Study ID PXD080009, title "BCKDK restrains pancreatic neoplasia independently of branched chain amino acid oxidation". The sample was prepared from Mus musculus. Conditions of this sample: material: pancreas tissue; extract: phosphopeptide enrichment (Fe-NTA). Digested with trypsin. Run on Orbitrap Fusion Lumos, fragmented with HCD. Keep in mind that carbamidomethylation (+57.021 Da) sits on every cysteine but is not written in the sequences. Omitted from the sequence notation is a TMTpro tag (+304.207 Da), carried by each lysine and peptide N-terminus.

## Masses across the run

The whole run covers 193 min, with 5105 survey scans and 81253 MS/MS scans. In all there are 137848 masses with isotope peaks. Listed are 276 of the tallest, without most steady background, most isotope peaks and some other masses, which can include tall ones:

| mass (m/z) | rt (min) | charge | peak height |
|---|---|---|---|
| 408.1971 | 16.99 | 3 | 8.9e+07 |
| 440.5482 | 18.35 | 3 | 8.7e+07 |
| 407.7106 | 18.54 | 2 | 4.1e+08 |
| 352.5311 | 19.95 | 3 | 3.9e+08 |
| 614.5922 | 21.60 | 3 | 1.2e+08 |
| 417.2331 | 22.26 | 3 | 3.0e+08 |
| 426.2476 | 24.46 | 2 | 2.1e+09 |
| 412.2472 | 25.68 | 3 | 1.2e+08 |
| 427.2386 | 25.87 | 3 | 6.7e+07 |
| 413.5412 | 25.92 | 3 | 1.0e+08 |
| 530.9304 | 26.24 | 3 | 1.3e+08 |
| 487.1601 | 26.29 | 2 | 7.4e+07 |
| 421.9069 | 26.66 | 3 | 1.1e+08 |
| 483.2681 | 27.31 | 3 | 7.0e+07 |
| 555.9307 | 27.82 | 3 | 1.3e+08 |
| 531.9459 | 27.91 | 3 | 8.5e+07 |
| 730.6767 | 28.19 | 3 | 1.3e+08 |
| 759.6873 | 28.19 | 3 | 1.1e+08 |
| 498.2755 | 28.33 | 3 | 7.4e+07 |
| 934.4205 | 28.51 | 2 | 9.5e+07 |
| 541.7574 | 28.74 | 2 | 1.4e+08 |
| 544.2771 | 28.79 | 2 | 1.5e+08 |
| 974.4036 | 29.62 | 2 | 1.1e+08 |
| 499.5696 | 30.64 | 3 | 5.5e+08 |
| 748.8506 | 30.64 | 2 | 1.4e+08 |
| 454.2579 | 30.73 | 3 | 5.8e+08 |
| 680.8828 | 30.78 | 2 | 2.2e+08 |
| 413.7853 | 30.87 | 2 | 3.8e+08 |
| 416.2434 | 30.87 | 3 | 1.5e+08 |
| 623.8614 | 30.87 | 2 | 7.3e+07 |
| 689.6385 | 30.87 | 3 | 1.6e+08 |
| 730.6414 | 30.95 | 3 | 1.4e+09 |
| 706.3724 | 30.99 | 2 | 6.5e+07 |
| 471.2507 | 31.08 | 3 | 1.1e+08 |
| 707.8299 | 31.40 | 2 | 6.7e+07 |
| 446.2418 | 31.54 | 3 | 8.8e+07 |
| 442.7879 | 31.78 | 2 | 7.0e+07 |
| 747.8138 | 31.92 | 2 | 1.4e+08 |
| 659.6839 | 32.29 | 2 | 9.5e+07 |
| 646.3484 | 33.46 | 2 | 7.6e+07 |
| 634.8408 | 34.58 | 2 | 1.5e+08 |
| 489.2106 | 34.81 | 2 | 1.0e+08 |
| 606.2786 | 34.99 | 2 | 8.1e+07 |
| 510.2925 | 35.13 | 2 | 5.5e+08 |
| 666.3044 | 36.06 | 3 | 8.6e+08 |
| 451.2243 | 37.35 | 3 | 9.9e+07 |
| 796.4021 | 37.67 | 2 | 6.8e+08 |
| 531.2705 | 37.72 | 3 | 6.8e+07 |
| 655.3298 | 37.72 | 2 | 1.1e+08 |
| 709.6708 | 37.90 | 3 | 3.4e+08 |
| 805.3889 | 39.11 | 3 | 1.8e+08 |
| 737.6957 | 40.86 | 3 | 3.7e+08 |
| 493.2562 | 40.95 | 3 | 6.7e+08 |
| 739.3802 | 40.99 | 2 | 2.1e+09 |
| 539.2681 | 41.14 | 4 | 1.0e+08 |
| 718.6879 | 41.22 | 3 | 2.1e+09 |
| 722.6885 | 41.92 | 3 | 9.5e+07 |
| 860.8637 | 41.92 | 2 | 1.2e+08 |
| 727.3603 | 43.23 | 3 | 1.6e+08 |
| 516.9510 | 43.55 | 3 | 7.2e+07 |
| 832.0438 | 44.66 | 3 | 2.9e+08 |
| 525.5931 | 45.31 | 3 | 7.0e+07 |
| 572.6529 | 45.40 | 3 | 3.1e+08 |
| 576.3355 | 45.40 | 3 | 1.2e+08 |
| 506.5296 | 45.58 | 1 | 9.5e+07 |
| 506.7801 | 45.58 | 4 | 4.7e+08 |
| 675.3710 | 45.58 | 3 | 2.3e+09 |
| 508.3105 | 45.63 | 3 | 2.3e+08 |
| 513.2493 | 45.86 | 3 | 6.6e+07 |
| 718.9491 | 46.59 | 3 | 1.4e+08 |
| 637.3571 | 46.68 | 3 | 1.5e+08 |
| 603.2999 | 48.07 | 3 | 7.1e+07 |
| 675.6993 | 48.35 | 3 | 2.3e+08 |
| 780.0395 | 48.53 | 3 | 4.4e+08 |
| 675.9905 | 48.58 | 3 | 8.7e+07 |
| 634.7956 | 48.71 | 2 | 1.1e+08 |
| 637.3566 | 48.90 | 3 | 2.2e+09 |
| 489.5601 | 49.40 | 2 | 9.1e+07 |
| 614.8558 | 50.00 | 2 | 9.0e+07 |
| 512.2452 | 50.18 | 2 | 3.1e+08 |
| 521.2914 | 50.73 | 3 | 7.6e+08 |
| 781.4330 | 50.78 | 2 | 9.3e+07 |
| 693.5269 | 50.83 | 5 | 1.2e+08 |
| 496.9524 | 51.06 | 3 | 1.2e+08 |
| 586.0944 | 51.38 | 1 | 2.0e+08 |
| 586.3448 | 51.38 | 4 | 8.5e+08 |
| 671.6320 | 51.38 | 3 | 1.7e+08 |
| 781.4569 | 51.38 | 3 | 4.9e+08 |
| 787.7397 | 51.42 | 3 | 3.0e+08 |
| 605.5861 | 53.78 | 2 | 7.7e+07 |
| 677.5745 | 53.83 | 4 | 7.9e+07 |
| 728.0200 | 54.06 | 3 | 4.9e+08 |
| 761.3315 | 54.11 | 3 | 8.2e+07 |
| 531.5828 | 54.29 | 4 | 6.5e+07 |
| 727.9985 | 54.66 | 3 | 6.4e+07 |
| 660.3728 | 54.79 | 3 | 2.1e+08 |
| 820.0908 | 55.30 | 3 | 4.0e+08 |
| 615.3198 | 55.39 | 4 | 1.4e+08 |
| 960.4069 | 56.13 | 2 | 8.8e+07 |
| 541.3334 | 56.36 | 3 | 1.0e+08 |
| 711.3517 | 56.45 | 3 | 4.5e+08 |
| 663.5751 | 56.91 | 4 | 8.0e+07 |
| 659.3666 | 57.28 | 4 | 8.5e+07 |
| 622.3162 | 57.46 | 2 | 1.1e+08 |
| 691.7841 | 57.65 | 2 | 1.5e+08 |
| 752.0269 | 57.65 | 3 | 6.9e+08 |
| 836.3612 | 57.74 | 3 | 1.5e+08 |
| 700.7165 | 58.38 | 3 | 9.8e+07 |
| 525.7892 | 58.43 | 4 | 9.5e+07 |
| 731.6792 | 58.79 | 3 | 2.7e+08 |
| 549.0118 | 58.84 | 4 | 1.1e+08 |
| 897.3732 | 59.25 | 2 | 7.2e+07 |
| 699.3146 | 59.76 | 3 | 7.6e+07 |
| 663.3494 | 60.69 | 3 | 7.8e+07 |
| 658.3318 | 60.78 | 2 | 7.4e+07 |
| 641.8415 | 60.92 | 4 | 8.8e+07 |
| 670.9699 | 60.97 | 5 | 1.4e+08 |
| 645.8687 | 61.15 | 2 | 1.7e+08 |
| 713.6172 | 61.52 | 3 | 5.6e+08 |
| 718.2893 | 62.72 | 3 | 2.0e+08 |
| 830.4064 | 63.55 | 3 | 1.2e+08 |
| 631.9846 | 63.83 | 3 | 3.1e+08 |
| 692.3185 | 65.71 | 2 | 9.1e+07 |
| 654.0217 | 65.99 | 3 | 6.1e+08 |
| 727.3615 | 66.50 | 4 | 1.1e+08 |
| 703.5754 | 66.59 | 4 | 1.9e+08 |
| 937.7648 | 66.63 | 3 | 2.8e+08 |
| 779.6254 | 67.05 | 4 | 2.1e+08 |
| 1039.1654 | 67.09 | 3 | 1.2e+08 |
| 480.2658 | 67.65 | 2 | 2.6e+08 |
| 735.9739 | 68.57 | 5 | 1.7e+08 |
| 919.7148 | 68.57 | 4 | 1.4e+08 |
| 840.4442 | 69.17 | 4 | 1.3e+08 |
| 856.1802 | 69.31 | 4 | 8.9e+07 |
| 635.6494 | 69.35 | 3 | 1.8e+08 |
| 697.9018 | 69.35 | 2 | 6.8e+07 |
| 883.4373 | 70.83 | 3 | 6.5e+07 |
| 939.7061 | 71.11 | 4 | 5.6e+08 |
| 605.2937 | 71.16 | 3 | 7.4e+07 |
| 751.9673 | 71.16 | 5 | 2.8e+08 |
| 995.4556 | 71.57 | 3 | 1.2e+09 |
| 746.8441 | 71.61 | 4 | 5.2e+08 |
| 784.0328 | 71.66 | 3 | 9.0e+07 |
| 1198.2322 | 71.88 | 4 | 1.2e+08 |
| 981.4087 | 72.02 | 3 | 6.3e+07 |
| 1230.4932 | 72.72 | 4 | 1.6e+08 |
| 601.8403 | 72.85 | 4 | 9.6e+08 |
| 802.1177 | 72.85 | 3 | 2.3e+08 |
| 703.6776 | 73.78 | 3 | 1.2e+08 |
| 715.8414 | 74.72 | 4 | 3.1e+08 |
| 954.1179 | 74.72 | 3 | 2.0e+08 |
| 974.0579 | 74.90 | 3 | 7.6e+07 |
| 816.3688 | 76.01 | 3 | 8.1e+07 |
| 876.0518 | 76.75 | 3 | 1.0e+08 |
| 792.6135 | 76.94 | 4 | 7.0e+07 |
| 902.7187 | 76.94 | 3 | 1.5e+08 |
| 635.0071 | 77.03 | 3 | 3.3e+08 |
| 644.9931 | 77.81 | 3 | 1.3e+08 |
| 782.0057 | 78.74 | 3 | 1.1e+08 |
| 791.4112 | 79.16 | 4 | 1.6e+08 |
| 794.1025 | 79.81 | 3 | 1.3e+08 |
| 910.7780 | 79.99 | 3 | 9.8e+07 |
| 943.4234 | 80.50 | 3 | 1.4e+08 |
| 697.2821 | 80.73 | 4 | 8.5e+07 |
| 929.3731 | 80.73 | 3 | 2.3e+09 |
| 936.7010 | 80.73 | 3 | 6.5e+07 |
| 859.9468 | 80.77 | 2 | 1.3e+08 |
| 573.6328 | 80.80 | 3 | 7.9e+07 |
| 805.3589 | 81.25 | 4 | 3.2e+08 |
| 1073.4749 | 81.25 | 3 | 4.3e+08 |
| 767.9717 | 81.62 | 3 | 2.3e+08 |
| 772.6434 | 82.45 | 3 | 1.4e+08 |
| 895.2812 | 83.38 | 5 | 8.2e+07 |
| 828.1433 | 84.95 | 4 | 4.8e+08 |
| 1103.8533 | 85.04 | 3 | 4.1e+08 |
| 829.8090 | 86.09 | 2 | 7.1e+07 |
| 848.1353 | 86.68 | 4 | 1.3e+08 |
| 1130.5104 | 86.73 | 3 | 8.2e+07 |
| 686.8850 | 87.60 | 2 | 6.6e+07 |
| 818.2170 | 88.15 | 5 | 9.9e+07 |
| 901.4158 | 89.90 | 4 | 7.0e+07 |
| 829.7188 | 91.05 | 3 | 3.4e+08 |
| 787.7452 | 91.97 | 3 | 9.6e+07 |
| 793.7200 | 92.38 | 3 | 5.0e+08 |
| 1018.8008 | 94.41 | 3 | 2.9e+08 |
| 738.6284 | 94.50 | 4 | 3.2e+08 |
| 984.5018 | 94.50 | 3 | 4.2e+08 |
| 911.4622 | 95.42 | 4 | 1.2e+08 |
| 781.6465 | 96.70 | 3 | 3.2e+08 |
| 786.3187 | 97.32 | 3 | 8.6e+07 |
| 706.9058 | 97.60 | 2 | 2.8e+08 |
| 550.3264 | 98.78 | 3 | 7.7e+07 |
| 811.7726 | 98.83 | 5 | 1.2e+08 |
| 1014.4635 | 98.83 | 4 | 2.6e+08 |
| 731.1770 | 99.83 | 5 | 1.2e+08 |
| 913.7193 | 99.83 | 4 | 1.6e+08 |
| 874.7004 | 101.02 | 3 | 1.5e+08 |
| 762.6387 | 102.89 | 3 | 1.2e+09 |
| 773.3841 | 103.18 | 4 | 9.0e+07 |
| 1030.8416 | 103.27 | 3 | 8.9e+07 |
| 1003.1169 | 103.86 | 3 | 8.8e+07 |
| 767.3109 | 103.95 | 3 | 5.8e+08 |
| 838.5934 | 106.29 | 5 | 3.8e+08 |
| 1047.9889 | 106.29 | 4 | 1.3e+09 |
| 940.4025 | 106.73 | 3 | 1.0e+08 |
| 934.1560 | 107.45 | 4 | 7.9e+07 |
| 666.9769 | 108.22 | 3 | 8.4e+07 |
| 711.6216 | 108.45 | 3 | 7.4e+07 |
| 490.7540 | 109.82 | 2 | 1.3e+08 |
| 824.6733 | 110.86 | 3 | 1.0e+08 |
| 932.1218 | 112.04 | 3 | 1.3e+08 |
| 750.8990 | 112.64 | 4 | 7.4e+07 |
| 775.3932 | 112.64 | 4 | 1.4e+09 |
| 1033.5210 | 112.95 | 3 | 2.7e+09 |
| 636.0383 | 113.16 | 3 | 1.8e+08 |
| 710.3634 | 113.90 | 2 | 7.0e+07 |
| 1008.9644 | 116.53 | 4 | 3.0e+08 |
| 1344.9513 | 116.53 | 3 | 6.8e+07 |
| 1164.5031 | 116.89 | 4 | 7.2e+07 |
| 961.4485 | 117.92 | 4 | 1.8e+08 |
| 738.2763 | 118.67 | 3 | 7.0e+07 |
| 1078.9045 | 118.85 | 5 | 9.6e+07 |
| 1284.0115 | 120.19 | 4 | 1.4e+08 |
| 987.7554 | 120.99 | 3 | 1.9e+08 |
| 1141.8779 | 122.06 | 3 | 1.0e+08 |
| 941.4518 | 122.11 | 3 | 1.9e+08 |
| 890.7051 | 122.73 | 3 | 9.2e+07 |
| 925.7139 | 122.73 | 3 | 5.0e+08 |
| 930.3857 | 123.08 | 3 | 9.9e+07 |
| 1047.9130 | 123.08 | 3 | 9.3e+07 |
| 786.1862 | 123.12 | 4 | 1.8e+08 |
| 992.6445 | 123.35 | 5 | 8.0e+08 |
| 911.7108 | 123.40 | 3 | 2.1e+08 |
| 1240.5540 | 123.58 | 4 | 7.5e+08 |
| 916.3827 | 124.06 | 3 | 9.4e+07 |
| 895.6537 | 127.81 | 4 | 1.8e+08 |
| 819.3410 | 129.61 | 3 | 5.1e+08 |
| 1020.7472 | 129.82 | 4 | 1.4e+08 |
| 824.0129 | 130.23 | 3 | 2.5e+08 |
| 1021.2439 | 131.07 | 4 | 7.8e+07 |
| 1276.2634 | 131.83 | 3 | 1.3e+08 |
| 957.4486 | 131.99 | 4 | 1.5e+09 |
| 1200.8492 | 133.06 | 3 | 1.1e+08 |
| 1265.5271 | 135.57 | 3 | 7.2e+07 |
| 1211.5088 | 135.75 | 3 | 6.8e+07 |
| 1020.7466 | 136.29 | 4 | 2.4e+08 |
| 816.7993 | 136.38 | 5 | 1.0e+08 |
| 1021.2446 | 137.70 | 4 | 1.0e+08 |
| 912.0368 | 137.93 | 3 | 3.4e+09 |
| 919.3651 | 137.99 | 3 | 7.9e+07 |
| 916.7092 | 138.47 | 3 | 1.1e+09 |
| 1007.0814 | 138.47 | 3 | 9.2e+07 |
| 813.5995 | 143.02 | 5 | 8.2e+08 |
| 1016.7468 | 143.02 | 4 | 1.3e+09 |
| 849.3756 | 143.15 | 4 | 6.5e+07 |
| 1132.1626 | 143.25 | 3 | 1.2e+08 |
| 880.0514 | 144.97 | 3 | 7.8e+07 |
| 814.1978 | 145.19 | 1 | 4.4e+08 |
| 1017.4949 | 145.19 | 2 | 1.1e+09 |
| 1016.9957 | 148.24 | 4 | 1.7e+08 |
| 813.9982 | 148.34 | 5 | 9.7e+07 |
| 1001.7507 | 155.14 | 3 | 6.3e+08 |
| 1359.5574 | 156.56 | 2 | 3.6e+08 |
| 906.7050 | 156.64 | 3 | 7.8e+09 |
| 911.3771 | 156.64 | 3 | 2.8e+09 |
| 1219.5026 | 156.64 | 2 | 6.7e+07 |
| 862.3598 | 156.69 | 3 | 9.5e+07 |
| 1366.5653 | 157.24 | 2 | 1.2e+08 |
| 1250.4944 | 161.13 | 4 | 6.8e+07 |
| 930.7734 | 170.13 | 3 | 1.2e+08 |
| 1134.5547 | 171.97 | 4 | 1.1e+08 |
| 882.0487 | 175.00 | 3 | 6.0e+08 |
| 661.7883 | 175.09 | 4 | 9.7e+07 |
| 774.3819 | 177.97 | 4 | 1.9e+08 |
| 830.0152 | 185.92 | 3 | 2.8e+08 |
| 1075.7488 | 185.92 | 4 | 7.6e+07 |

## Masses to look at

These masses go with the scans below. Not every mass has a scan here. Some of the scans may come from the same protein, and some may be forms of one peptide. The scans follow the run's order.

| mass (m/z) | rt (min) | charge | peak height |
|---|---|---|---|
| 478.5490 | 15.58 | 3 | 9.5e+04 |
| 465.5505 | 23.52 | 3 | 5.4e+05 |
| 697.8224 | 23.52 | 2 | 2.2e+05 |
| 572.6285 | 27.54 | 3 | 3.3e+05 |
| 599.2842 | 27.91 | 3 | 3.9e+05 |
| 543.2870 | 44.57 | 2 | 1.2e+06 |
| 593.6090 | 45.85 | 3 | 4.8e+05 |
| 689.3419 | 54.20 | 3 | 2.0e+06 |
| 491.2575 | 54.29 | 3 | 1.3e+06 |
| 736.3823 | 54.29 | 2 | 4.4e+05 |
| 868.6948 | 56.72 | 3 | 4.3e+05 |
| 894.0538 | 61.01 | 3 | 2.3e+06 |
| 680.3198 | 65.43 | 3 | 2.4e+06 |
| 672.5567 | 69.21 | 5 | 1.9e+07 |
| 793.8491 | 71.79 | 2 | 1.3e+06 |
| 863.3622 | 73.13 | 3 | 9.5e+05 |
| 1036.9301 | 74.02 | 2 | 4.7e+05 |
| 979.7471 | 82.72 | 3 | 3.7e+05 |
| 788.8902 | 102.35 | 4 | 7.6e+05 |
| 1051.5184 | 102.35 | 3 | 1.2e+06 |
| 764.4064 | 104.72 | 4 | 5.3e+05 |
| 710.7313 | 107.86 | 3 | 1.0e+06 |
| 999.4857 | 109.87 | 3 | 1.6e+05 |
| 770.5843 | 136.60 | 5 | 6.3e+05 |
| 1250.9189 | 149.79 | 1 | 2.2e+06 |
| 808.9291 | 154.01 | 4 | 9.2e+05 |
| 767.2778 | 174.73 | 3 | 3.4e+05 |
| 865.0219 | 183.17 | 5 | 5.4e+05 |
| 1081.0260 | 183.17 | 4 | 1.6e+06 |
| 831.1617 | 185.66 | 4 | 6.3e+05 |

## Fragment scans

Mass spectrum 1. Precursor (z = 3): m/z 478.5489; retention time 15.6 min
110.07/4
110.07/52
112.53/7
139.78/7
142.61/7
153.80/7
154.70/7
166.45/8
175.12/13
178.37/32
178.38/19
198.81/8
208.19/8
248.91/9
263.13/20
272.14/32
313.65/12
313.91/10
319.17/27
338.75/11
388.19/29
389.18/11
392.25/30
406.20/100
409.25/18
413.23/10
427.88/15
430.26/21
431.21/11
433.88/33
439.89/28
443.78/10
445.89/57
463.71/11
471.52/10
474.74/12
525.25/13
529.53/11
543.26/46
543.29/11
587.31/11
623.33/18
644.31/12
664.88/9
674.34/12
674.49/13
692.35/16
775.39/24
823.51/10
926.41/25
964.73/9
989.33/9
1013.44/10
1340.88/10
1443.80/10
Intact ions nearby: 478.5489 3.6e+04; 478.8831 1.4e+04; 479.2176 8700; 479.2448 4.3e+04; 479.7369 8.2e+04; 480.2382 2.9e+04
Suggested sequence: SSSGS(+79.97)THSGSR
ID confidence: 80%
Lower-ranked matches: SS(+79.97)SGSTHSGSR (confidence 10%); SSS(+79.97)GSTHSGSR (confidence 10%)
The doubt is over which residue is modified.
Source protein: Zinc finger Ran-binding domain-containing protein 2 (Zranb2, Q9R020)
Assignments (top candidate): 406.20 is y4; 445.89 is precursor-H3PO4^3+; 110.07 is immonium H; 543.26 is y5; 272.14 is y5^2+; 392.25 is b1; 388.19 is y4-H2O; 319.17 is y3; 263.13 is y5-H2O^2+; 623.33 is b4; 692.35 is b5-H3PO4; 525.25 is y5-H2O; 175.12 is y1; 313.65 is y6-H2O^2+; 644.31 is y6; 389.18 is y4-NH3

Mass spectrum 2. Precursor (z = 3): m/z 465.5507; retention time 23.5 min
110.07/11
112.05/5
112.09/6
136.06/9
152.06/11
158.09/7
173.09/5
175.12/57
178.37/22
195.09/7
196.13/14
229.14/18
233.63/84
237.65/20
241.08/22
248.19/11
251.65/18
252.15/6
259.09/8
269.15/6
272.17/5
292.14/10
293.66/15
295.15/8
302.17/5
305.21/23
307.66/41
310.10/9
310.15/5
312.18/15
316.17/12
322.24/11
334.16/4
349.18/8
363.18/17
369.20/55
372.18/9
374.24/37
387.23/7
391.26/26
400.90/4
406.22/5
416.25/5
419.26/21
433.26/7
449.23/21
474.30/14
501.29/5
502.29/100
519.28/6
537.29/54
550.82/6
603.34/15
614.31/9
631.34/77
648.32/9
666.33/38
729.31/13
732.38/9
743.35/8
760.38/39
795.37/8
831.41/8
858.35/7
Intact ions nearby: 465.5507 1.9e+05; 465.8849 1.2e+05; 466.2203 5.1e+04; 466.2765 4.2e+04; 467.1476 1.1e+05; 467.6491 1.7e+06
Suggested sequence: S(+79.97)QEEAPGHR
ID confidence: 99%
Source protein: Neurosecretory protein VGF (Vgf, Q0VGU4)
Assignments: 502.29 is b2-H3PO4; 233.63 is y4^2+; 631.34 is b3-H3PO4; 175.12 is y1; 369.20 is y3; 537.29 is y5; 760.38 is b4-H3PO4; 666.33 is y6; 305.21 is whole tag; 241.08 is EE-H2O internal; 449.23 is y4-NH3; 363.18 is APGH internal; 312.18 is y2; 729.31 is b3; 110.07 is immonium H; 292.14 is PGH internal; 648.32 is y6-H2O; 831.41 is b5-H3PO4; 295.15 is y2-NH3; 795.37 is y7; 259.09 is EE internal; 195.09 is GH internal; 158.09 is y1-NH3; 858.35 is b4; 112.09 is immonium R-NH3; 269.15 is y5^2+

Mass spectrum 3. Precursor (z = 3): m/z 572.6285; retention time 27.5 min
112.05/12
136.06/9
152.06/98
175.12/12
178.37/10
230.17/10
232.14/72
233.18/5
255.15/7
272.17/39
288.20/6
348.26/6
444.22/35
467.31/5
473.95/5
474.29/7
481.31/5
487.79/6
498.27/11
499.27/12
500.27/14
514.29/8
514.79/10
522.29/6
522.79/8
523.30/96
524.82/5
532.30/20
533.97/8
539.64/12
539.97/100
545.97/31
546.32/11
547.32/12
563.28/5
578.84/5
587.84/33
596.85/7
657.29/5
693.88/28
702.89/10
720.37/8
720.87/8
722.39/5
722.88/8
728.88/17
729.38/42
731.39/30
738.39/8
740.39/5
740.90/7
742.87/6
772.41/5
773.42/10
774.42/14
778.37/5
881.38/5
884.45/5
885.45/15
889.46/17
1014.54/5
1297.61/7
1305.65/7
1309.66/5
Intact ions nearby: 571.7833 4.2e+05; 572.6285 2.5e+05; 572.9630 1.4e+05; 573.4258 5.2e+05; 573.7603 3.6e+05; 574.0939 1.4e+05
Suggested sequence: KSHSGS(+79.97)PDGR
ID confidence: 99%
Source protein: RNA-binding motif protein, X-linked 2 (Rbmx2, Q8R0F5)
Assignments: 539.97 is precursor-H3PO4^3+; 232.14 is y2; 444.22 is y4; 587.84 is b6-H3PO4^2+; 693.88 is b8-H3PO4^2+; 175.12 is y1; 742.87 is b8^2+; 481.31 is b3^2+; 524.82 is b4^2+; 722.39 is b9-H3PO4^2+; 657.29 is y7-H3PO4; 881.38 is y9-H3PO4

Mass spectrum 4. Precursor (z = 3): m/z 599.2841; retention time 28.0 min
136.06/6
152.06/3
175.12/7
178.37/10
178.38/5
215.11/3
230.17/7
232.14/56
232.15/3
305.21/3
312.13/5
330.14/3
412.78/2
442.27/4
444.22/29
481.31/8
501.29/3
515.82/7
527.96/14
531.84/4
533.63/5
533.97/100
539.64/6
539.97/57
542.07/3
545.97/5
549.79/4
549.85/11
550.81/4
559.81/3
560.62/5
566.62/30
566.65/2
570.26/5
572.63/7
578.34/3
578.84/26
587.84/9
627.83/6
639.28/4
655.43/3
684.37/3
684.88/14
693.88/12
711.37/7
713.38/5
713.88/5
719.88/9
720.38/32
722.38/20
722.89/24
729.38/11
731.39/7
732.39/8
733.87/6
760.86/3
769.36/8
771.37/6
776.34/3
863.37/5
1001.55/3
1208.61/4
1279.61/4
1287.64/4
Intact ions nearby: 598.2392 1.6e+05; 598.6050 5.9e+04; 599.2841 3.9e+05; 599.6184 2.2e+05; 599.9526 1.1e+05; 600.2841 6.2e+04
Compared with scan 3, this peptide measures about 79.97 Da heavier. Shared peaks include that scan's b3^2+, y1, y2 and y4.
Suggested sequence: KSHS(+79.97)GS(+79.97)PDGR
ID confidence: 99%
Source protein: RNA-binding motif protein, X-linked 2 (Rbmx2, Q8R0F5)
Assignments: 232.14 is y2; 566.62 is precursor-H3PO4^3+; 444.22 is y4; 481.31 is b3^2+; 175.12 is y1; 515.82 is b4-H3PO4^2+; 627.83 is b6-H3PO4^2+; 733.87 is b8-H3PO4^2+; 570.26 is y6-H3PO4; 305.21 is whole tag; 330.14 is y3-NH3; 215.11 is y2-NH3; 412.78 is b2^2+

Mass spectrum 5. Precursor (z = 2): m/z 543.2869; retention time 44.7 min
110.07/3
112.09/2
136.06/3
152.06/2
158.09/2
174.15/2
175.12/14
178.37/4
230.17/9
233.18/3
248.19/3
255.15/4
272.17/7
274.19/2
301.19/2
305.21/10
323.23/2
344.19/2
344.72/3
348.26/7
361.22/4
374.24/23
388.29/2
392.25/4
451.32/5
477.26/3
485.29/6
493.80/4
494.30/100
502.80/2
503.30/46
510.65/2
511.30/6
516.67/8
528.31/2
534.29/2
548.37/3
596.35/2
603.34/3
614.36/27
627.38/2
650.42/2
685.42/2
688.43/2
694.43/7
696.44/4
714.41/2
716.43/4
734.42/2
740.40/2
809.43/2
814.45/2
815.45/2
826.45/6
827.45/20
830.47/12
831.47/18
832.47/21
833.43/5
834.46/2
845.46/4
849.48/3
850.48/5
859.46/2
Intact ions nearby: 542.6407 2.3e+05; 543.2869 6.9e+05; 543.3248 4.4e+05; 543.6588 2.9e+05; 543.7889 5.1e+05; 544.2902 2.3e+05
Suggested sequence: S(+79.97)PGVSVR
ID confidence: 99%
Source protein: Transcription factor Ovo-like 2 (Ovol2, Q8CIV7)
Assignments: 494.30 is precursor-H3PO4^2+; 614.36 is y6; 175.12 is y1; 305.21 is whole tag; 361.22 is y3; 528.31 is b3-H3PO4; 596.35 is y6-H2O; 274.19 is y2; 627.38 is b4-H3PO4; 344.19 is y3-NH3; 714.41 is b5-H3PO4; 534.29 is precursor-H2O^2+; 112.09 is immonium R-NH3; 158.09 is y1-NH3

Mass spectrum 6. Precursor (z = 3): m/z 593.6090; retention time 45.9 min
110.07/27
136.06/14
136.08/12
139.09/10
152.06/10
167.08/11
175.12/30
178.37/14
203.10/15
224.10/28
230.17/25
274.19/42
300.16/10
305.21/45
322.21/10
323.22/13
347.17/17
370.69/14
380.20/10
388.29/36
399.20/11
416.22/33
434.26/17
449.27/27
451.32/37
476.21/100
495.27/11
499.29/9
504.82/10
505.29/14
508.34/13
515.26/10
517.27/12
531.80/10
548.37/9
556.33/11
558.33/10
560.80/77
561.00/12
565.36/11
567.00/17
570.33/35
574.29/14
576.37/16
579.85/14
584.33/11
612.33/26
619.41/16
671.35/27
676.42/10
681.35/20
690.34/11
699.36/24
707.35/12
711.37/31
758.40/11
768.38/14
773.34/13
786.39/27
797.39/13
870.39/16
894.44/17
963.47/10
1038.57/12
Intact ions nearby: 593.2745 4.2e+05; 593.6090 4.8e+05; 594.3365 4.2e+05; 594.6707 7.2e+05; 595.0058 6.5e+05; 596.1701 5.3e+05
Suggested sequence: none found

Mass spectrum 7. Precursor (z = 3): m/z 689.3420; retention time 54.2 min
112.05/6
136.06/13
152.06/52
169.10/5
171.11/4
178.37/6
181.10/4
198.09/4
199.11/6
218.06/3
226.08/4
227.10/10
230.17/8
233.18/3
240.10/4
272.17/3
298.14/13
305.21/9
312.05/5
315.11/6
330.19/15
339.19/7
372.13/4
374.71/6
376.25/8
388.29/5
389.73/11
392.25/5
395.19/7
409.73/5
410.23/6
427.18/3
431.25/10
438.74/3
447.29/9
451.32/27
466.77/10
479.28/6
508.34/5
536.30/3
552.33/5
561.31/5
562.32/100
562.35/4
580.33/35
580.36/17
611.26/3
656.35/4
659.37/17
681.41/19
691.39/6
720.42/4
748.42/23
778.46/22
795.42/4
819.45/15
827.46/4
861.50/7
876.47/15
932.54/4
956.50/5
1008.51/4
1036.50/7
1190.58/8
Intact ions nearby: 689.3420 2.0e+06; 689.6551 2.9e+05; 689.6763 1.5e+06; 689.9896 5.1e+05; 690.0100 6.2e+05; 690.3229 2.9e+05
Suggested sequence: SSTPAAGCAT(+79.97)PTEK
ID confidence: 99%
Source protein: Glucocorticoid receptor (Nr3c1, P06537)
Assignments: 562.32 is b3-H2O; 580.33 is b3; 451.32 is y1; 748.42 is b5; 778.46 is y4; 681.41 is y3; 580.36 is y2; 659.37 is b4-H2O; 819.45 is b6; 876.47 is b7; 389.73 is y4^2+; 431.25 is y5-H3PO4^2+; 466.77 is y6-H3PO4^2+; 305.21 is whole tag; 1190.58 is b10-H3PO4; 861.50 is y5-H3PO4; 1036.50 is b8; 199.11 is TP internal; 479.28 is b2; 169.10 is PA internal; 392.25 is b1; 552.33 is a3; 181.10 is TP-H2O internal; 720.42 is a5; 171.11 is TP-CO internal; 562.35 is y2-H2O; 1008.51 is a8; 932.54 is y6-H3PO4; 218.06 is GC internal

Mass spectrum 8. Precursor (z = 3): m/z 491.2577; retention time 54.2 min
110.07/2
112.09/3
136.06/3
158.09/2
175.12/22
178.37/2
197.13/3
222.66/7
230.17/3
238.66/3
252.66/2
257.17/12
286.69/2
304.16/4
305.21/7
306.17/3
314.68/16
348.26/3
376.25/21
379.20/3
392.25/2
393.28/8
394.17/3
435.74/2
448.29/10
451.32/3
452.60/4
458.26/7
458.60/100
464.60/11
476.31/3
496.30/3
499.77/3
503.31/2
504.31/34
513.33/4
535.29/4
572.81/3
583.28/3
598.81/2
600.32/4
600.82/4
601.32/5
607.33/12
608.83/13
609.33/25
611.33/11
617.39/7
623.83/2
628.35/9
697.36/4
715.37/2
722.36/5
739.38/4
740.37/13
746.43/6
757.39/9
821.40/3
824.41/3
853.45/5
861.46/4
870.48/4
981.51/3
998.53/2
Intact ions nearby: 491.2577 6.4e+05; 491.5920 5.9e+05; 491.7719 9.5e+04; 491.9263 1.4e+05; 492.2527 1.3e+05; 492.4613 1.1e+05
Suggested sequence: AQIEDS(+79.97)LRR
ID confidence: 99%
Source protein: Coiled-coil domain-containing protein 124 (Ccdc124, Q9D8X2)
Assignments: 458.60 is precursor-H3PO4^3+; 504.31 is b2; 175.12 is y1; 376.25 is b1; 314.68 is y5-H3PO4^2+; 257.17 is y4-H3PO4^2+; 628.35 is y5-H3PO4; 757.39 is y6-H3PO4; 617.39 is b3; 222.66 is y3^2+; 305.21 is whole tag; 746.43 is b4; 870.48 is y7-H3PO4; 513.33 is y4-H3PO4; 861.46 is b5; 112.09 is immonium R-NH3; 379.20 is y6-H3PO4^2+; 499.77 is y8-H3PO4^2+; 476.31 is a2; 348.26 is a1; 998.53 is y8-H3PO4; 435.74 is y7-H3PO4^2+; 158.09 is y1-NH3

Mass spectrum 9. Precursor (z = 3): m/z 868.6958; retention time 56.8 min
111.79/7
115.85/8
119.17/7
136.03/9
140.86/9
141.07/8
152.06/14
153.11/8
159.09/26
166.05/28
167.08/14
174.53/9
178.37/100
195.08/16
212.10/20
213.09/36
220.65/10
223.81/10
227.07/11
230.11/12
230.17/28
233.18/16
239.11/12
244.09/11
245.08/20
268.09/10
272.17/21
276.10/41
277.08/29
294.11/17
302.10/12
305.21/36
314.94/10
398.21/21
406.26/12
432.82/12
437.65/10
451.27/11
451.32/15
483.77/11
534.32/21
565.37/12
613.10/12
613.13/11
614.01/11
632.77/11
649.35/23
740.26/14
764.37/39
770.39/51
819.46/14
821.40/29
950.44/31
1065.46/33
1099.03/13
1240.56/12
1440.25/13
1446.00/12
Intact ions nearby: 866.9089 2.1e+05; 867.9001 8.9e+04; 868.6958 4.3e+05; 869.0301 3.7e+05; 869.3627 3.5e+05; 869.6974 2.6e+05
Suggested sequence: TQDDGEDENNTWNGNSTQQM(+15.99)
ID confidence: 90%
Source protein: UBX domain-containing protein 4 (Ubxn4, Q8VCH8)
Assignments: 276.10 is y2-H2O; 764.37 is b4; 305.21 is whole tag; 1065.46 is b7; 950.44 is b6; 277.08 is y2-NH3; 821.40 is b5; 166.05 is y1; 159.09 is immonium W; 649.35 is b3; 534.32 is b2; 294.11 is y2; 406.26 is b1; 230.11 is y2-CH4SO; 302.10 is DGE internal

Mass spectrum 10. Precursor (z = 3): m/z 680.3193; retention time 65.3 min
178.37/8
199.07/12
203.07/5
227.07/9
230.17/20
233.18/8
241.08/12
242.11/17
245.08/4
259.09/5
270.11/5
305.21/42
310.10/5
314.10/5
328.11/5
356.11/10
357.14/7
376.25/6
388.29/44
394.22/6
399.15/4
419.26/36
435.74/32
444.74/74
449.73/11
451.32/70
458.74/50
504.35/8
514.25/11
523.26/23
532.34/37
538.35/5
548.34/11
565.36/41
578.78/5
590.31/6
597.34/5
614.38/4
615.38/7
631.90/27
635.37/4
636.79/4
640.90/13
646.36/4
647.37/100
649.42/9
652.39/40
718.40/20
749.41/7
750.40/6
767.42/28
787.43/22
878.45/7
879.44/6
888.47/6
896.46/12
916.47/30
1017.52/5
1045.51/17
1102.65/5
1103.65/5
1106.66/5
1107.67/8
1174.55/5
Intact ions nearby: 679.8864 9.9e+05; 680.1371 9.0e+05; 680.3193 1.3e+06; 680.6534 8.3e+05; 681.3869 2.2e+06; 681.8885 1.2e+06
Suggested sequence: NLDAS(+79.97)EEEDSNK
ID confidence: 99%
Source protein: Zinc finger Ran-binding domain-containing protein 2 (Zranb2, Q9R020)
Assignments: 647.37 is b3; 451.32 is y1; 305.21 is whole tag; 565.36 is y2; 652.39 is y3; 532.34 is b2; 419.26 is b1; 916.47 is b6-H3PO4; 767.42 is y4; 787.43 is b5-H3PO4; 718.40 is b4; 1045.51 is b7-H3PO4; 896.46 is y5; 241.08 is EE-H2O internal; 548.34 is y2-NH3; 227.07 is ED-H2O internal; 504.35 is a2; 878.45 is y5-H2O; 749.41 is y4-H2O; 750.40 is y4-NH3; 879.44 is y5-NH3; 259.09 is EE internal; 1174.55 is b8-H3PO4; 203.07 is DS internal; 245.08 is ED internal; 635.37 is y3-NH3

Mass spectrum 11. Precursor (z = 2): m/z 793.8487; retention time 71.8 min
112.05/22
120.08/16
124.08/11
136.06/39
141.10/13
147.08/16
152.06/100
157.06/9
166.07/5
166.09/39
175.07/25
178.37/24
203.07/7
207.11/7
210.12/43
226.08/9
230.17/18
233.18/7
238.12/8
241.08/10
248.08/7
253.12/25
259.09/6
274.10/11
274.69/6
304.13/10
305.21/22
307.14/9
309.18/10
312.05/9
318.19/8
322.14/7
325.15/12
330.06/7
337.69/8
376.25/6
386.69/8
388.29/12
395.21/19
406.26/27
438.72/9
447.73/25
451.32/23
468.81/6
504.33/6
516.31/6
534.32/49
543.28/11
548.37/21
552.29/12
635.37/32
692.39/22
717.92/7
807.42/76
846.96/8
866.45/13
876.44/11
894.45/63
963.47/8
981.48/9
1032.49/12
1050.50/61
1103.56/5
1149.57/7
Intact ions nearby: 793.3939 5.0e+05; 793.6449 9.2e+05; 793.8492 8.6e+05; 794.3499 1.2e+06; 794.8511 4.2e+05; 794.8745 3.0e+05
Suggested sequence: TQTGDSSS(+79.97)VSSF
ID confidence: 75%
Lower-ranked matches: TQTGDSSSVS(+79.97)SF (confidence 20%)
The doubt is over which residue is modified.
Source protein: GRIP1-associated protein 1 (Gripap1, Q8VD04)
Assignments (top candidate): 807.42 is b5; 894.45 is b6; 1050.50 is b8-H3PO4; 534.32 is b2; 166.09 is y1; 635.37 is b3; 406.26 is b1; 253.12 is y2; 692.39 is b4; 305.21 is whole tag; 120.08 is immonium F; 866.45 is a6; 876.44 is b6-H2O; 274.10 is TGD internal; 981.48 is b7; 963.47 is b7-H2O; 322.14 is y3-H2O; 1149.57 is b9-H3PO4; 516.31 is b2-H2O

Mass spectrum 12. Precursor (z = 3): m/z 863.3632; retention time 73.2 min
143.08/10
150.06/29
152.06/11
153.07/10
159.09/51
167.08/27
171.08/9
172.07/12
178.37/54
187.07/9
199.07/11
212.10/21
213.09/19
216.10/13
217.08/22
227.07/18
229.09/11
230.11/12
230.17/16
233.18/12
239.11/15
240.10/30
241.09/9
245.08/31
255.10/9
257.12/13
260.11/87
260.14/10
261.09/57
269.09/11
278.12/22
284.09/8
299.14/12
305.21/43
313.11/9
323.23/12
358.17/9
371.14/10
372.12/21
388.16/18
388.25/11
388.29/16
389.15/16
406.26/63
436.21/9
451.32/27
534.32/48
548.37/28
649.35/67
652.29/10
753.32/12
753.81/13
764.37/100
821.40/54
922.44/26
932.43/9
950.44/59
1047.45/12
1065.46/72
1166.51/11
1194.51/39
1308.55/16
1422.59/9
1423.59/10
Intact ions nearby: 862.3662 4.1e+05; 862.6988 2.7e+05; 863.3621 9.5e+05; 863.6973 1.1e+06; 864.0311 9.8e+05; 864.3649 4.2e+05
Compared with scan 9, this peptide measures about 16.00 Da lighter. Recurring here: scan 9's b1, b2, b3, b4, b5, b6 and b7. Shifted by that mass: that scan's y1 to 150.06, y2 to 278.12.
Suggested sequence: TQDDGEDENNTWNGNSTQQM
ID confidence: 99%
Source protein: UBX domain-containing protein 4 (Ubxn4, Q8VCH8)
Assignments: 764.37 is b4; 260.11 is y2-H2O; 1065.46 is b7; 649.35 is b3; 406.26 is b1; 950.44 is b6; 261.09 is y2-NH3; 821.40 is b5; 159.09 is immonium W; 534.32 is b2; 305.21 is whole tag; 1194.51 is b8; 245.08 is ED internal; 150.06 is y1; 922.44 is a6; 278.12 is y2; 217.08 is ED-CO internal; 212.10 is TQ-H2O internal; 227.07 is ED-H2O internal; 388.16 is y3-H2O; 389.15 is y3-NH3; 1308.55 is b9; 216.10 is NT internal; 257.12 is QQ internal; 1047.45 is b7-H2O; 230.11 is TQ internal; 172.07 is NG internal; 1166.51 is a8; 229.09 is NN internal; 1423.59 is b10 iso1; 358.17 is TQQ internal; 187.07 is GE internal; 1422.59 is b10; 932.43 is b6-H2O

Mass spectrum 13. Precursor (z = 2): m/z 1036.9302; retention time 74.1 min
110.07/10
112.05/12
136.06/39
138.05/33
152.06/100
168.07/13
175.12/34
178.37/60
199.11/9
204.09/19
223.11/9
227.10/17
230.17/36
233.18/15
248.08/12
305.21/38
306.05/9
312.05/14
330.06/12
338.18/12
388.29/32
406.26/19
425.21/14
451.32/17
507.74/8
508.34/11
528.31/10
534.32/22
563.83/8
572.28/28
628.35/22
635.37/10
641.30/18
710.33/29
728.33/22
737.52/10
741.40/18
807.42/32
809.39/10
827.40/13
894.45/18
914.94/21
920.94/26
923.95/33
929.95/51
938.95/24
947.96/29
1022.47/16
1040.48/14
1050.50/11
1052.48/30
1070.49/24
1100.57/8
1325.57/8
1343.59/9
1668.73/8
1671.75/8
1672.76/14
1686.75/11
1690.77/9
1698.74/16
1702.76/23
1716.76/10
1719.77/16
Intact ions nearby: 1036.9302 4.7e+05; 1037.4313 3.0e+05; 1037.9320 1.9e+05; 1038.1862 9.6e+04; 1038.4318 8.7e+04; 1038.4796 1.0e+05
Suggested sequence: TQTGDSSS(+79.97)VSS(+79.97)FSYR
ID confidence: 55%
Lower-ranked matches: TQTGDSS(+79.97)SVSS(+79.97)FSYR (confidence 35%)
The doubt is over which residue is modified.
Source protein: GRIP1-associated protein 1 (Gripap1, Q8VD04)
Assignments (top candidate): 305.21 is whole tag; 175.12 is y1; 807.42 is b5; 572.28 is y4; 534.32 is b2; 728.33 is y6-H3PO4; 406.26 is b1; 894.45 is b6; 641.30 is y5-H3PO4; 425.21 is y3; 827.40 is y7-H3PO4; 338.18 is y2; 1050.50 is b8-H3PO4; 635.37 is b3

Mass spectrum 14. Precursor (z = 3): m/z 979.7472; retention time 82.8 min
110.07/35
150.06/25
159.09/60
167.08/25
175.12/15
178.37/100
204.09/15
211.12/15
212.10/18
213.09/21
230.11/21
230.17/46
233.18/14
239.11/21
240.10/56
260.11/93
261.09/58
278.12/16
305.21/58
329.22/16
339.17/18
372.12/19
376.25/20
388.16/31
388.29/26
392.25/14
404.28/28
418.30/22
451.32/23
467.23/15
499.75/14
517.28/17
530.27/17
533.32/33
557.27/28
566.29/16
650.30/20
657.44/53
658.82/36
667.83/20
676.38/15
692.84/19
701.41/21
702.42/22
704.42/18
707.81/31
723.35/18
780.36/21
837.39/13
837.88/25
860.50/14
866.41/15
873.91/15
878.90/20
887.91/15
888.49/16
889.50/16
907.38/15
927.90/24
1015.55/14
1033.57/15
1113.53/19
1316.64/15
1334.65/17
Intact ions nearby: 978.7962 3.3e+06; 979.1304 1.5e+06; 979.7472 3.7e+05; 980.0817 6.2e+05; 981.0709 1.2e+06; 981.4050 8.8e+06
Relative to scan 12, this peptide measures about 349.15 Da heavier. The peaks in common include scan 12's y1 and y2. Shifted by that mass: that scan's b4 to 1113.53 (b6 here).
Suggested sequence: LRT(+79.97)QDDGEDENNTWNGNSTQQM
ID confidence: 99%
Source protein: UBX domain-containing protein 4 (Ubxn4, Q8VCH8)
Assignments: 260.11 is y2-H2O; 159.09 is immonium W; 261.09 is y2-NH3; 305.21 is whole tag; 657.44 is b3-H3PO4; 658.82 is b9-H3PO4^2+; 388.16 is y3-H2O; 707.81 is b9^2+; 557.27 is b6^2+; 150.06 is y1; 837.88 is b12-H3PO4^2+ iso1; 927.90 is b13-H2O^2+; 418.30 is b1; 780.36 is b11-H3PO4^2+; 650.30 is b8^2+; 1113.53 is b6; 723.35 is b10-H3PO4^2+; 278.12 is y2; 329.22 is b3-H3PO4^2+; 1316.64 is b9-H3PO4; 887.91 is b13-H3PO4^2+; 1015.55 is b6-H3PO4; 499.75 is b5^2+; 837.39 is b12-H3PO4^2+

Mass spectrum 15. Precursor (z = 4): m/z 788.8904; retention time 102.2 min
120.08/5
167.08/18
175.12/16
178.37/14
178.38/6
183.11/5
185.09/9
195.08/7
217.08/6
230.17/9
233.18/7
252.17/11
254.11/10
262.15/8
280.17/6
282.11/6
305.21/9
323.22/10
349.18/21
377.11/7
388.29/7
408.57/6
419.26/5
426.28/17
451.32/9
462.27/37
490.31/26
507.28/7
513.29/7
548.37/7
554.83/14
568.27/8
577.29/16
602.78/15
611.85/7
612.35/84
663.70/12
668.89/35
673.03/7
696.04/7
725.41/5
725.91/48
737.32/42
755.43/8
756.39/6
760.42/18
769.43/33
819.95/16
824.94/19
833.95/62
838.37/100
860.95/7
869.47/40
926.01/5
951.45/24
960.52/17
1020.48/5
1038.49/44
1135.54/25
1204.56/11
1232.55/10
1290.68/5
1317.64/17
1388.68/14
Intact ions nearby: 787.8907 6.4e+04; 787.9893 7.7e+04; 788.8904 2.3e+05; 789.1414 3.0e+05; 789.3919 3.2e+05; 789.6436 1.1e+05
Suggested sequence: NKQEDLNSEALS(+79.97)PSITCDLSSR
ID confidence: 99%
Source protein: Activating transcription factor 7-interacting protein 1 (Atf7ip, Q7TT18)
Assignments: 838.37 is y7; 612.35 is b5^2+; 833.95 is b9^2+; 725.91 is b7^2+; 1038.49 is y9; 737.32 is y6; 869.47 is b10^2+; 462.27 is y4; 668.89 is b6^2+; 769.43 is b8^2+; 490.31 is b3^2+; 1135.54 is y10; 951.45 is y8; 349.18 is y3; 824.94 is b9-H2O^2+; 760.42 is b8-H2O^2+; 167.08 is PS-H2O internal; 1317.64 is y12-H3PO4; 960.52 is b12-H3PO4^2+; 426.28 is b2^2+; 175.12 is y1; 577.29 is y5; 602.78 is y11-H3PO4^2+; 1388.68 is y13-H3PO4; 554.83 is b4^2+; 1204.56 is y11-H3PO4; 305.21 is whole tag; 185.09 is PS internal; 262.15 is y2; 568.27 is y10^2+; 377.11 is TCD internal; 860.95 is b10-NH3^2+; 217.08 is SE internal; 926.01 is b11^2+; 1020.48 is y9-H2O; 419.26 is b1

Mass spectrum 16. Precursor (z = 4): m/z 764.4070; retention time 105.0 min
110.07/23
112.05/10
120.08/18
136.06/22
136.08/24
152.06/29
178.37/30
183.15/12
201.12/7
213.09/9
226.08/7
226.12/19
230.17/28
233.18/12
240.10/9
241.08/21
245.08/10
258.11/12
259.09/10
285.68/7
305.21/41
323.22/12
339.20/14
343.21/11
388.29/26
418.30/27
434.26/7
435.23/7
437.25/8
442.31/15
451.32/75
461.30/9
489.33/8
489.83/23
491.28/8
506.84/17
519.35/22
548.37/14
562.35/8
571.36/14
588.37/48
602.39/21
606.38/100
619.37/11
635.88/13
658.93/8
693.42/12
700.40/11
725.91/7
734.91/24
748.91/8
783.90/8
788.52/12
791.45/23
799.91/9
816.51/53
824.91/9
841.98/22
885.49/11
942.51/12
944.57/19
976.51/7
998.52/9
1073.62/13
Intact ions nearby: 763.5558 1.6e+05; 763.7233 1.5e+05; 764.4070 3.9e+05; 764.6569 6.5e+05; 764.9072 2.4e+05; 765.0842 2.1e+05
Suggested sequence: LTSPLQENSTLS(+79.97)EEEEKK
ID confidence: 99%
Source protein: Transcription factor Ovo-like 2 (Ovol2, Q8CIV7)
Assignments: 606.38 is b3; 451.32 is y1; 816.51 is b5; 588.37 is b3-H2O; 305.21 is whole tag; 418.30 is b1; 734.91 is y7-H3PO4^2+; 791.45 is y8-H3PO4^2+; 519.35 is b2; 841.98 is y9-H3PO4^2+; 241.08 is EE-H2O internal; 944.57 is b6; 506.84 is y3^2+; 442.31 is y2^2+; 339.20 is PLQ internal; 571.36 is y4^2+; 1073.62 is b7; 635.88 is y5^2+; 258.11 is QE internal; 788.52 is a5; 942.51 is y11-H3PO4^2+; 885.49 is y10-H3PO4^2+; 700.40 is y6^2+; 259.09 is EE internal; 240.10 is QE-H2O internal; 562.35 is y4-H2O^2+; 783.90 is y7^2+

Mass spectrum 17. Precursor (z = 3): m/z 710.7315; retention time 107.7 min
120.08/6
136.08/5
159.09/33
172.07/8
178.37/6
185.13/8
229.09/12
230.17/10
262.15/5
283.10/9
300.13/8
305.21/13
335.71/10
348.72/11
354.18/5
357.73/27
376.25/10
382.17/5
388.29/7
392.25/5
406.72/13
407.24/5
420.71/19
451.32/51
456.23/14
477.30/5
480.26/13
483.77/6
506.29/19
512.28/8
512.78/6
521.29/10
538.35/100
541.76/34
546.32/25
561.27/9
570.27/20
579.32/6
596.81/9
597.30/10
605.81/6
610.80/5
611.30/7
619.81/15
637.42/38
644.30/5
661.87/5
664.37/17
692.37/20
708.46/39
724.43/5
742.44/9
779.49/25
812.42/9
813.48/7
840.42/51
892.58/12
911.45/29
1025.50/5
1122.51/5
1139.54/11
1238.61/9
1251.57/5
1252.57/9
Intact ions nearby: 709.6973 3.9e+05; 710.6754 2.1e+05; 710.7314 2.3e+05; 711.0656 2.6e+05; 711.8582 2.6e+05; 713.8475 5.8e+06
Suggested sequence: ATS(+79.97)PVANGGVLAAVSK
ID confidence: 98%
Source protein: Protein KTI12 homolog (Kti12, Q9D1R2)
Assignments: 538.35 is y2; 840.42 is b5; 451.32 is y1; 708.46 is y4; 637.42 is y3; 911.45 is b6; 546.32 is b3-H3PO4; 779.49 is y5; 305.21 is whole tag; 229.09 is NGG internal; 892.58 is y6; 1139.54 is b9; 376.25 is b1; 742.44 is b5-H3PO4; 812.42 is a5; 1238.61 is b10; 185.13 is LA internal; 172.07 is NG internal; 300.13 is ANGG internal; 813.48 is b6-H3PO4; 477.30 is b2; 644.30 is b3; 1025.50 is b7; 1122.51 is b9-NH3

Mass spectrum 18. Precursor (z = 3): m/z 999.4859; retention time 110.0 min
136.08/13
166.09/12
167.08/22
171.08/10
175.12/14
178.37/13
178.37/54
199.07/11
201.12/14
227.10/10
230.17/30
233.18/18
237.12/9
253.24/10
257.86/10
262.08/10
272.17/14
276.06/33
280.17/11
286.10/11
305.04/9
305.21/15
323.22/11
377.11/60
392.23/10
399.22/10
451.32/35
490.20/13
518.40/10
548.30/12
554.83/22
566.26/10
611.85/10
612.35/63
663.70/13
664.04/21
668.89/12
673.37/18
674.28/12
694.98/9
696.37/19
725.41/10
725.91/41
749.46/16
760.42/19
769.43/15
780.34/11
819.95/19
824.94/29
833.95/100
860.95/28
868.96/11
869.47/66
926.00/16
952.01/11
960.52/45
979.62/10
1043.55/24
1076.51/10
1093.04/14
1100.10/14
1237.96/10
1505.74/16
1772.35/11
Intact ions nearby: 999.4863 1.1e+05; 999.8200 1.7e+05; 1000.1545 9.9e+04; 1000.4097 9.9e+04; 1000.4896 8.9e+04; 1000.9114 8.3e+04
Against scan 15, the neutral mass is about 156.10 Da lighter. Recurring here: that scan's b4^2+, b5^2+, b6^2+, b7^2+, b8^2+, b9^2+, b10^2+ and b11^2+.
Suggested sequence: NKQEDLNSEALS(+79.97)PSITCDLSS
ID confidence: 90%
Source protein: Activating transcription factor 7-interacting protein 1 (Atf7ip, Q7TT18)
Assignments: 833.95 is b9^2+; 869.47 is b10^2+; 612.35 is b5^2+; 377.11 is TCD internal; 960.52 is b12-H3PO4^2+; 725.91 is b7^2+; 824.94 is b9-H2O^2+; 860.95 is b10-NH3^2+; 554.83 is b4^2+; 760.42 is b8-H2O^2+; 926.00 is b11^2+; 305.21 is whole tag; 769.43 is b8^2+; 1093.04 is b14-NH3^2+; 490.20 is ITCD internal; 668.89 is b6^2+; 674.28 is PSITCD internal; 399.22 is PSIT internal; 979.62 is b3

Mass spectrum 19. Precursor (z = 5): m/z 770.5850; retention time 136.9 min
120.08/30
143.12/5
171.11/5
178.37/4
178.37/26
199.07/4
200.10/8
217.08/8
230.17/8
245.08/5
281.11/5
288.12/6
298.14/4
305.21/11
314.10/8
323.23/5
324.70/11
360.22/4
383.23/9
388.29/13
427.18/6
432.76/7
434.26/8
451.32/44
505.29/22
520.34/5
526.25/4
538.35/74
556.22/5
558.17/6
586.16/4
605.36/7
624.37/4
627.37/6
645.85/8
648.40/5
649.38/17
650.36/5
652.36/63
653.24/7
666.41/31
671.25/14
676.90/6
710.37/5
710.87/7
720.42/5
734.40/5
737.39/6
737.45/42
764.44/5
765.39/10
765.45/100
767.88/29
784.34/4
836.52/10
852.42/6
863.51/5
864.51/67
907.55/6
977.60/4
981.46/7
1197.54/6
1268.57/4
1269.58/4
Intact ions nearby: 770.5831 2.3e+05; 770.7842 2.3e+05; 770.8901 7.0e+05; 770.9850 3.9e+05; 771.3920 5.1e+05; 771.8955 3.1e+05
Suggested sequence: EAFLVLS(+79.97)DEEDLSCGKDESEAVAQSK
ID confidence: 90%
Source protein: Activating transcription factor 7-interacting protein 1 (Atf7ip, Q7TT18)
Assignments: 765.45 is b4; 538.35 is y2; 864.51 is b5; 652.36 is b3; 451.32 is y1; 737.45 is y4; 666.41 is y3; 120.08 is immonium F; 505.29 is b2; 649.38 is y3-NH3; 305.21 is whole tag; 324.70 is y3-H2O^2+; 765.39 is CGKD internal; 836.52 is y5; 217.08 is ES internal; 434.26 is b1; 200.10 is AQ internal; 605.36 is GKD internal; 907.55 is y6; 288.12 is SEA internal; 737.39 is SCGK internal; 720.42 is y4-NH3; 648.40 is y3-H2O; 734.40 is GKDE internal; 171.11 is AV internal; 520.34 is y2-H2O; 650.36 is CGK internal; 245.08 is DE internal; 143.12 is AV-CO internal; 199.07 is ES-H2O internal; 624.37 is a3; 360.22 is y4-H2O^2+; 977.60 is b6

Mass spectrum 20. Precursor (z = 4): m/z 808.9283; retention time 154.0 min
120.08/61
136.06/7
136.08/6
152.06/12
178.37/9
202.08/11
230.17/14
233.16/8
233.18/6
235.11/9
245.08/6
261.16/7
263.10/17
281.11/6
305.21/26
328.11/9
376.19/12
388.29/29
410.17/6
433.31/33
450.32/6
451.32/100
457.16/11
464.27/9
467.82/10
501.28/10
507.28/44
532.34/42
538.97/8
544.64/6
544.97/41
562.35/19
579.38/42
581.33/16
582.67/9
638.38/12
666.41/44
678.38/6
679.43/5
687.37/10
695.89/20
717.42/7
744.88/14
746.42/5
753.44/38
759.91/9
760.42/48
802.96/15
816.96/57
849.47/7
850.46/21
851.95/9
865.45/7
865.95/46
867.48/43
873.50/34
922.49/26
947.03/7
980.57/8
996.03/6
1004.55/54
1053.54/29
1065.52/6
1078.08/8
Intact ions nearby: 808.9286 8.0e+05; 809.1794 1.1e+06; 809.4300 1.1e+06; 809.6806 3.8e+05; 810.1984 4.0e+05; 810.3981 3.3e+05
Suggested sequence: no peptide assigned

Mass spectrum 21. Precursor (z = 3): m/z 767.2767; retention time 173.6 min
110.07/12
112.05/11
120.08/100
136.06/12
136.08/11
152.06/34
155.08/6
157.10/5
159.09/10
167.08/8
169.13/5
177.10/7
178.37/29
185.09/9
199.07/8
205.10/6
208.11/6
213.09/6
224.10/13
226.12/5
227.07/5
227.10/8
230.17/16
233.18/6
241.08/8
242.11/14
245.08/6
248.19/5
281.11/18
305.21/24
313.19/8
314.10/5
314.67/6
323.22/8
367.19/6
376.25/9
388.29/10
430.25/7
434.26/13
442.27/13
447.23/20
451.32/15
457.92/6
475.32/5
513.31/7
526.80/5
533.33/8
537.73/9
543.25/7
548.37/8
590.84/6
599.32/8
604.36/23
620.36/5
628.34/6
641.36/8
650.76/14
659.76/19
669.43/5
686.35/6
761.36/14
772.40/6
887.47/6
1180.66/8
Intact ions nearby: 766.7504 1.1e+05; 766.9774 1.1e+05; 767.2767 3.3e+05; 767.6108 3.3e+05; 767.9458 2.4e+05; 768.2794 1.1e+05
Suggested sequence: none found

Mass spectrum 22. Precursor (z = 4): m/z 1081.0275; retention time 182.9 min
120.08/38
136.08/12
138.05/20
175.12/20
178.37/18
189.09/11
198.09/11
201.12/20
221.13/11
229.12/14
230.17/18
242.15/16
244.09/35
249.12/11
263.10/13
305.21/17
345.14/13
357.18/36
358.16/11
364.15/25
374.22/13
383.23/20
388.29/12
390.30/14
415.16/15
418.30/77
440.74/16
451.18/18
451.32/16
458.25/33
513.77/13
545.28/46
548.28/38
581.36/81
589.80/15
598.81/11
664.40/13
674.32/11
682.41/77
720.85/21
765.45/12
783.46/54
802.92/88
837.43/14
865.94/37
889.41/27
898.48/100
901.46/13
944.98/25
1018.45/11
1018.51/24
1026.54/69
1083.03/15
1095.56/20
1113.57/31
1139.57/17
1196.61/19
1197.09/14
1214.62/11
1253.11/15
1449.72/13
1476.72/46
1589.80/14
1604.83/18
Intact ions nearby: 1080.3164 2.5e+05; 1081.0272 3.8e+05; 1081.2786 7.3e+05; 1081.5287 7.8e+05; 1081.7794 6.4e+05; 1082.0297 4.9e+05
Suggested sequence: LYTTDQSTFDILQDLEFSAGS(+79.97)PGKETNESPWR
ID confidence: 99%
Source protein: Glucocorticoid receptor (Nr3c1, P06537)
Assignments: 898.48 is b5; 802.92 is y11^2+; 581.36 is b2; 682.41 is b3; 418.30 is b1; 1026.54 is b6; 783.46 is b4; 1476.72 is b10; 545.28 is y4; 120.08 is immonium F; 865.94 is y13-H3PO4^2+; 357.18 is LQD internal; 244.09 is DQ internal; 458.25 is y3; 1113.57 is b7; 889.41 is y7; 364.15 is TFD internal; 944.98 is y15-H3PO4^2+; 1018.51 is y16-H3PO4^2+; 1095.56 is b7-H2O; 201.12 is DI-CO internal; 175.12 is y1; 1196.61 is b8-H2O; 1604.83 is y11; 451.18 is STFD internal; 1139.57 is y18-H3PO4^2+; 305.21 is whole tag; 242.15 is LQ internal; 1083.03 is y17-H3PO4^2+; 1197.09 is y19-H3PO4^2+; 229.12 is DI internal; 837.43 is y12-H3PO4^2+; 390.30 is a1; 1589.80 is b11; 664.40 is b3-H2O; 263.10 is FD internal; 901.46 is y14-H3PO4^2+; 345.14 is TDQ internal; 765.45 is b4-H2O; 136.08 is immonium Y; 674.32 is y5; 1214.62 is b8; 1018.45 is y8; 358.16 is DLE internal; 189.09 is ST internal; 221.13 is TF-CO internal; 249.12 is TF internal

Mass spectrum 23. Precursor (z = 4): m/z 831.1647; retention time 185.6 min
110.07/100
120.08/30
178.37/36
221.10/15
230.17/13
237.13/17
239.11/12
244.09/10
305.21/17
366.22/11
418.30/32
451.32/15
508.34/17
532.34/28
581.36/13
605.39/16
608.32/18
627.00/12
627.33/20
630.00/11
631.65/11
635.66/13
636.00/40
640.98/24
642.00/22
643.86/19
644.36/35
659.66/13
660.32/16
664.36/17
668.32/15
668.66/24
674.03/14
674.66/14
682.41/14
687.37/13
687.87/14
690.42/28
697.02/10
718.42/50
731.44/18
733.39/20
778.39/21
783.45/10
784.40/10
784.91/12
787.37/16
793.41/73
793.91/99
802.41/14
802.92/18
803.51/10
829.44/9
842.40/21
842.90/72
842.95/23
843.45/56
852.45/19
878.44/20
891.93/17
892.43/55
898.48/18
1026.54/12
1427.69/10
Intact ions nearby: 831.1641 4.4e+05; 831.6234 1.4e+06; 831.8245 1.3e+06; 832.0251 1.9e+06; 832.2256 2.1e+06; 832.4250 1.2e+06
Against scan 22, the neutral mass is about 999.45 Da lighter. Recurring here: scan 22's b1, b2, b3, b4, b5 and b6. Moved by the same mass: that scan's y11 to 605.39 (y3 here).
Suggested sequence: LYTTDQSTFDILQDLEFSAGS(+79.97)PGK
ID confidence: 90%
Source protein: Glucocorticoid receptor (Nr3c1, P06537)
Assignments: 418.30 is b1; 120.08 is immonium F; 731.44 is y5-H3PO4; 898.48 is b5; 305.21 is whole tag; 508.34 is y2; 605.39 is y3; 451.32 is y1; 682.41 is b3; 581.36 is b2; 1026.54 is b6; 366.22 is y5-H3PO4^2+; 783.45 is b4

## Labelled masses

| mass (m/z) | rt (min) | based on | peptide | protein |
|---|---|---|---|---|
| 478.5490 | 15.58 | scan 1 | SSSGS(+79.97)THSGSR (site uncertain) | Zranb2 |
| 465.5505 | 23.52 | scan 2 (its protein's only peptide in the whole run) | S(+79.97)QEEAPGHR | Vgf (rests on one peptide) |
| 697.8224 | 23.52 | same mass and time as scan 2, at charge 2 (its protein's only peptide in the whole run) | S(+79.97)QEEAPGHR | Vgf (rests on one peptide) |
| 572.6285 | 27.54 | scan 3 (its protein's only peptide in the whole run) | KSHSGS(+79.97)PDGR | Rbmx2 (rests on one peptide) |
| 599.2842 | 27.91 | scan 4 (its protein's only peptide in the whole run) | KSHS(+79.97)GS(+79.97)PDGR | Rbmx2 (rests on one peptide) |
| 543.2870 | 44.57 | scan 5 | S(+79.97)PGVSVR | Ovol2 |
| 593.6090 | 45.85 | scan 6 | no label | - |
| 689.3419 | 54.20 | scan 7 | SSTPAAGCAT(+79.97)PTEK | Nr3c1 |
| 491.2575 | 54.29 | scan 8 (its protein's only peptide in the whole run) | AQIEDS(+79.97)LRR | Ccdc124 (rests on one peptide) |
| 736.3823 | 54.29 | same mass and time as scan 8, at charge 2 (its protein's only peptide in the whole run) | AQIEDS(+79.97)LRR | Ccdc124 (rests on one peptide) |
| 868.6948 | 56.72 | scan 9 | TQDDGEDENNTWNGNSTQQM(+15.99) | Ubxn4 |
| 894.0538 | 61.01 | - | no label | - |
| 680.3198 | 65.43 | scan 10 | NLDAS(+79.97)EEEDSNK | Zranb2 |
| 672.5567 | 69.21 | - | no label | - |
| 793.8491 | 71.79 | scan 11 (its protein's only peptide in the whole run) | TQTGDSSS(+79.97)VSSF (site uncertain) | Gripap1 (rests on one peptide) |
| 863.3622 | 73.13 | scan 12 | TQDDGEDENNTWNGNSTQQM | Ubxn4 |
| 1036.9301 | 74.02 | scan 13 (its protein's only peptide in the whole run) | TQTGDSSS(+79.97)VSS(+79.97)FSYR (site uncertain) | Gripap1 (rests on one peptide) |
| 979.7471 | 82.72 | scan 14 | LRT(+79.97)QDDGEDENNTWNGNSTQQM | Ubxn4 |
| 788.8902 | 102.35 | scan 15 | NKQEDLNSEALS(+79.97)PSITCDLSSR | Atf7ip |
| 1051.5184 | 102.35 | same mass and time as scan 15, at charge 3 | NKQEDLNSEALS(+79.97)PSITCDLSSR | Atf7ip |
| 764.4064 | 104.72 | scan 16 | LTSPLQENSTLS(+79.97)EEEEKK | Ovol2 |
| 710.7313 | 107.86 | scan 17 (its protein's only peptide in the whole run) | ATS(+79.97)PVANGGVLAAVSK | Kti12 (rests on one peptide) |
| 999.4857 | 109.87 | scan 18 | NKQEDLNSEALS(+79.97)PSITCDLSS | Atf7ip |
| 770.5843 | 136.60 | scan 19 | EAFLVLS(+79.97)DEEDLSCGKDESEAVAQSK | Atf7ip |
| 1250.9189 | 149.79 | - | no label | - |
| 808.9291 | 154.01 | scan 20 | no label | - |
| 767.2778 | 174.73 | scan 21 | no label | - |
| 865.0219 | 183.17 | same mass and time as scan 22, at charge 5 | LYTTDQSTFDILQDLEFSAGS(+79.97)PGKETNESPWR | Nr3c1 |
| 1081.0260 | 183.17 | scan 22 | LYTTDQSTFDILQDLEFSAGS(+79.97)PGKETNESPWR | Nr3c1 |
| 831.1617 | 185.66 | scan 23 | LYTTDQSTFDILQDLEFSAGS(+79.97)PGK | Nr3c1 |

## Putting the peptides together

- Scans 1 and 10: 2 peptides of Zinc finger Ran-binding domain-containing protein 2 (Zranb2, Q9R020). These scans cover residues 184-195 and 314-324 of its 330 residues.
- Scans 5 and 16: 2 peptides of Transcription factor Ovo-like 2 (Ovol2, Q8CIV7). These scans cover residues 11-17 and 257-274 of its 274 residues.
- Scans 7, 22 and 23: 3 peptides of Glucocorticoid receptor (Nr3c1, P06537). These scans cover residues 159-172 and 201-232 of its 792 residues.
- Scans 9, 12 and 14: 2 peptides of UBX domain-containing protein 4 (Ubxn4, Q8VCH8). These scans cover residues 485-506 of its 506 residues.
- Scans 11 and 13: 2 peptides of GRIP1-associated protein 1 (Gripap1, Q8VD04). These scans cover residues 624-638 of its 806 residues.
- Scans 15, 18 and 19: 3 peptides of Activating transcription factor 7-interacting protein 1 (Atf7ip, Q7TT18). These scans cover residues 101-122 and 527-552 of its 1306 residues.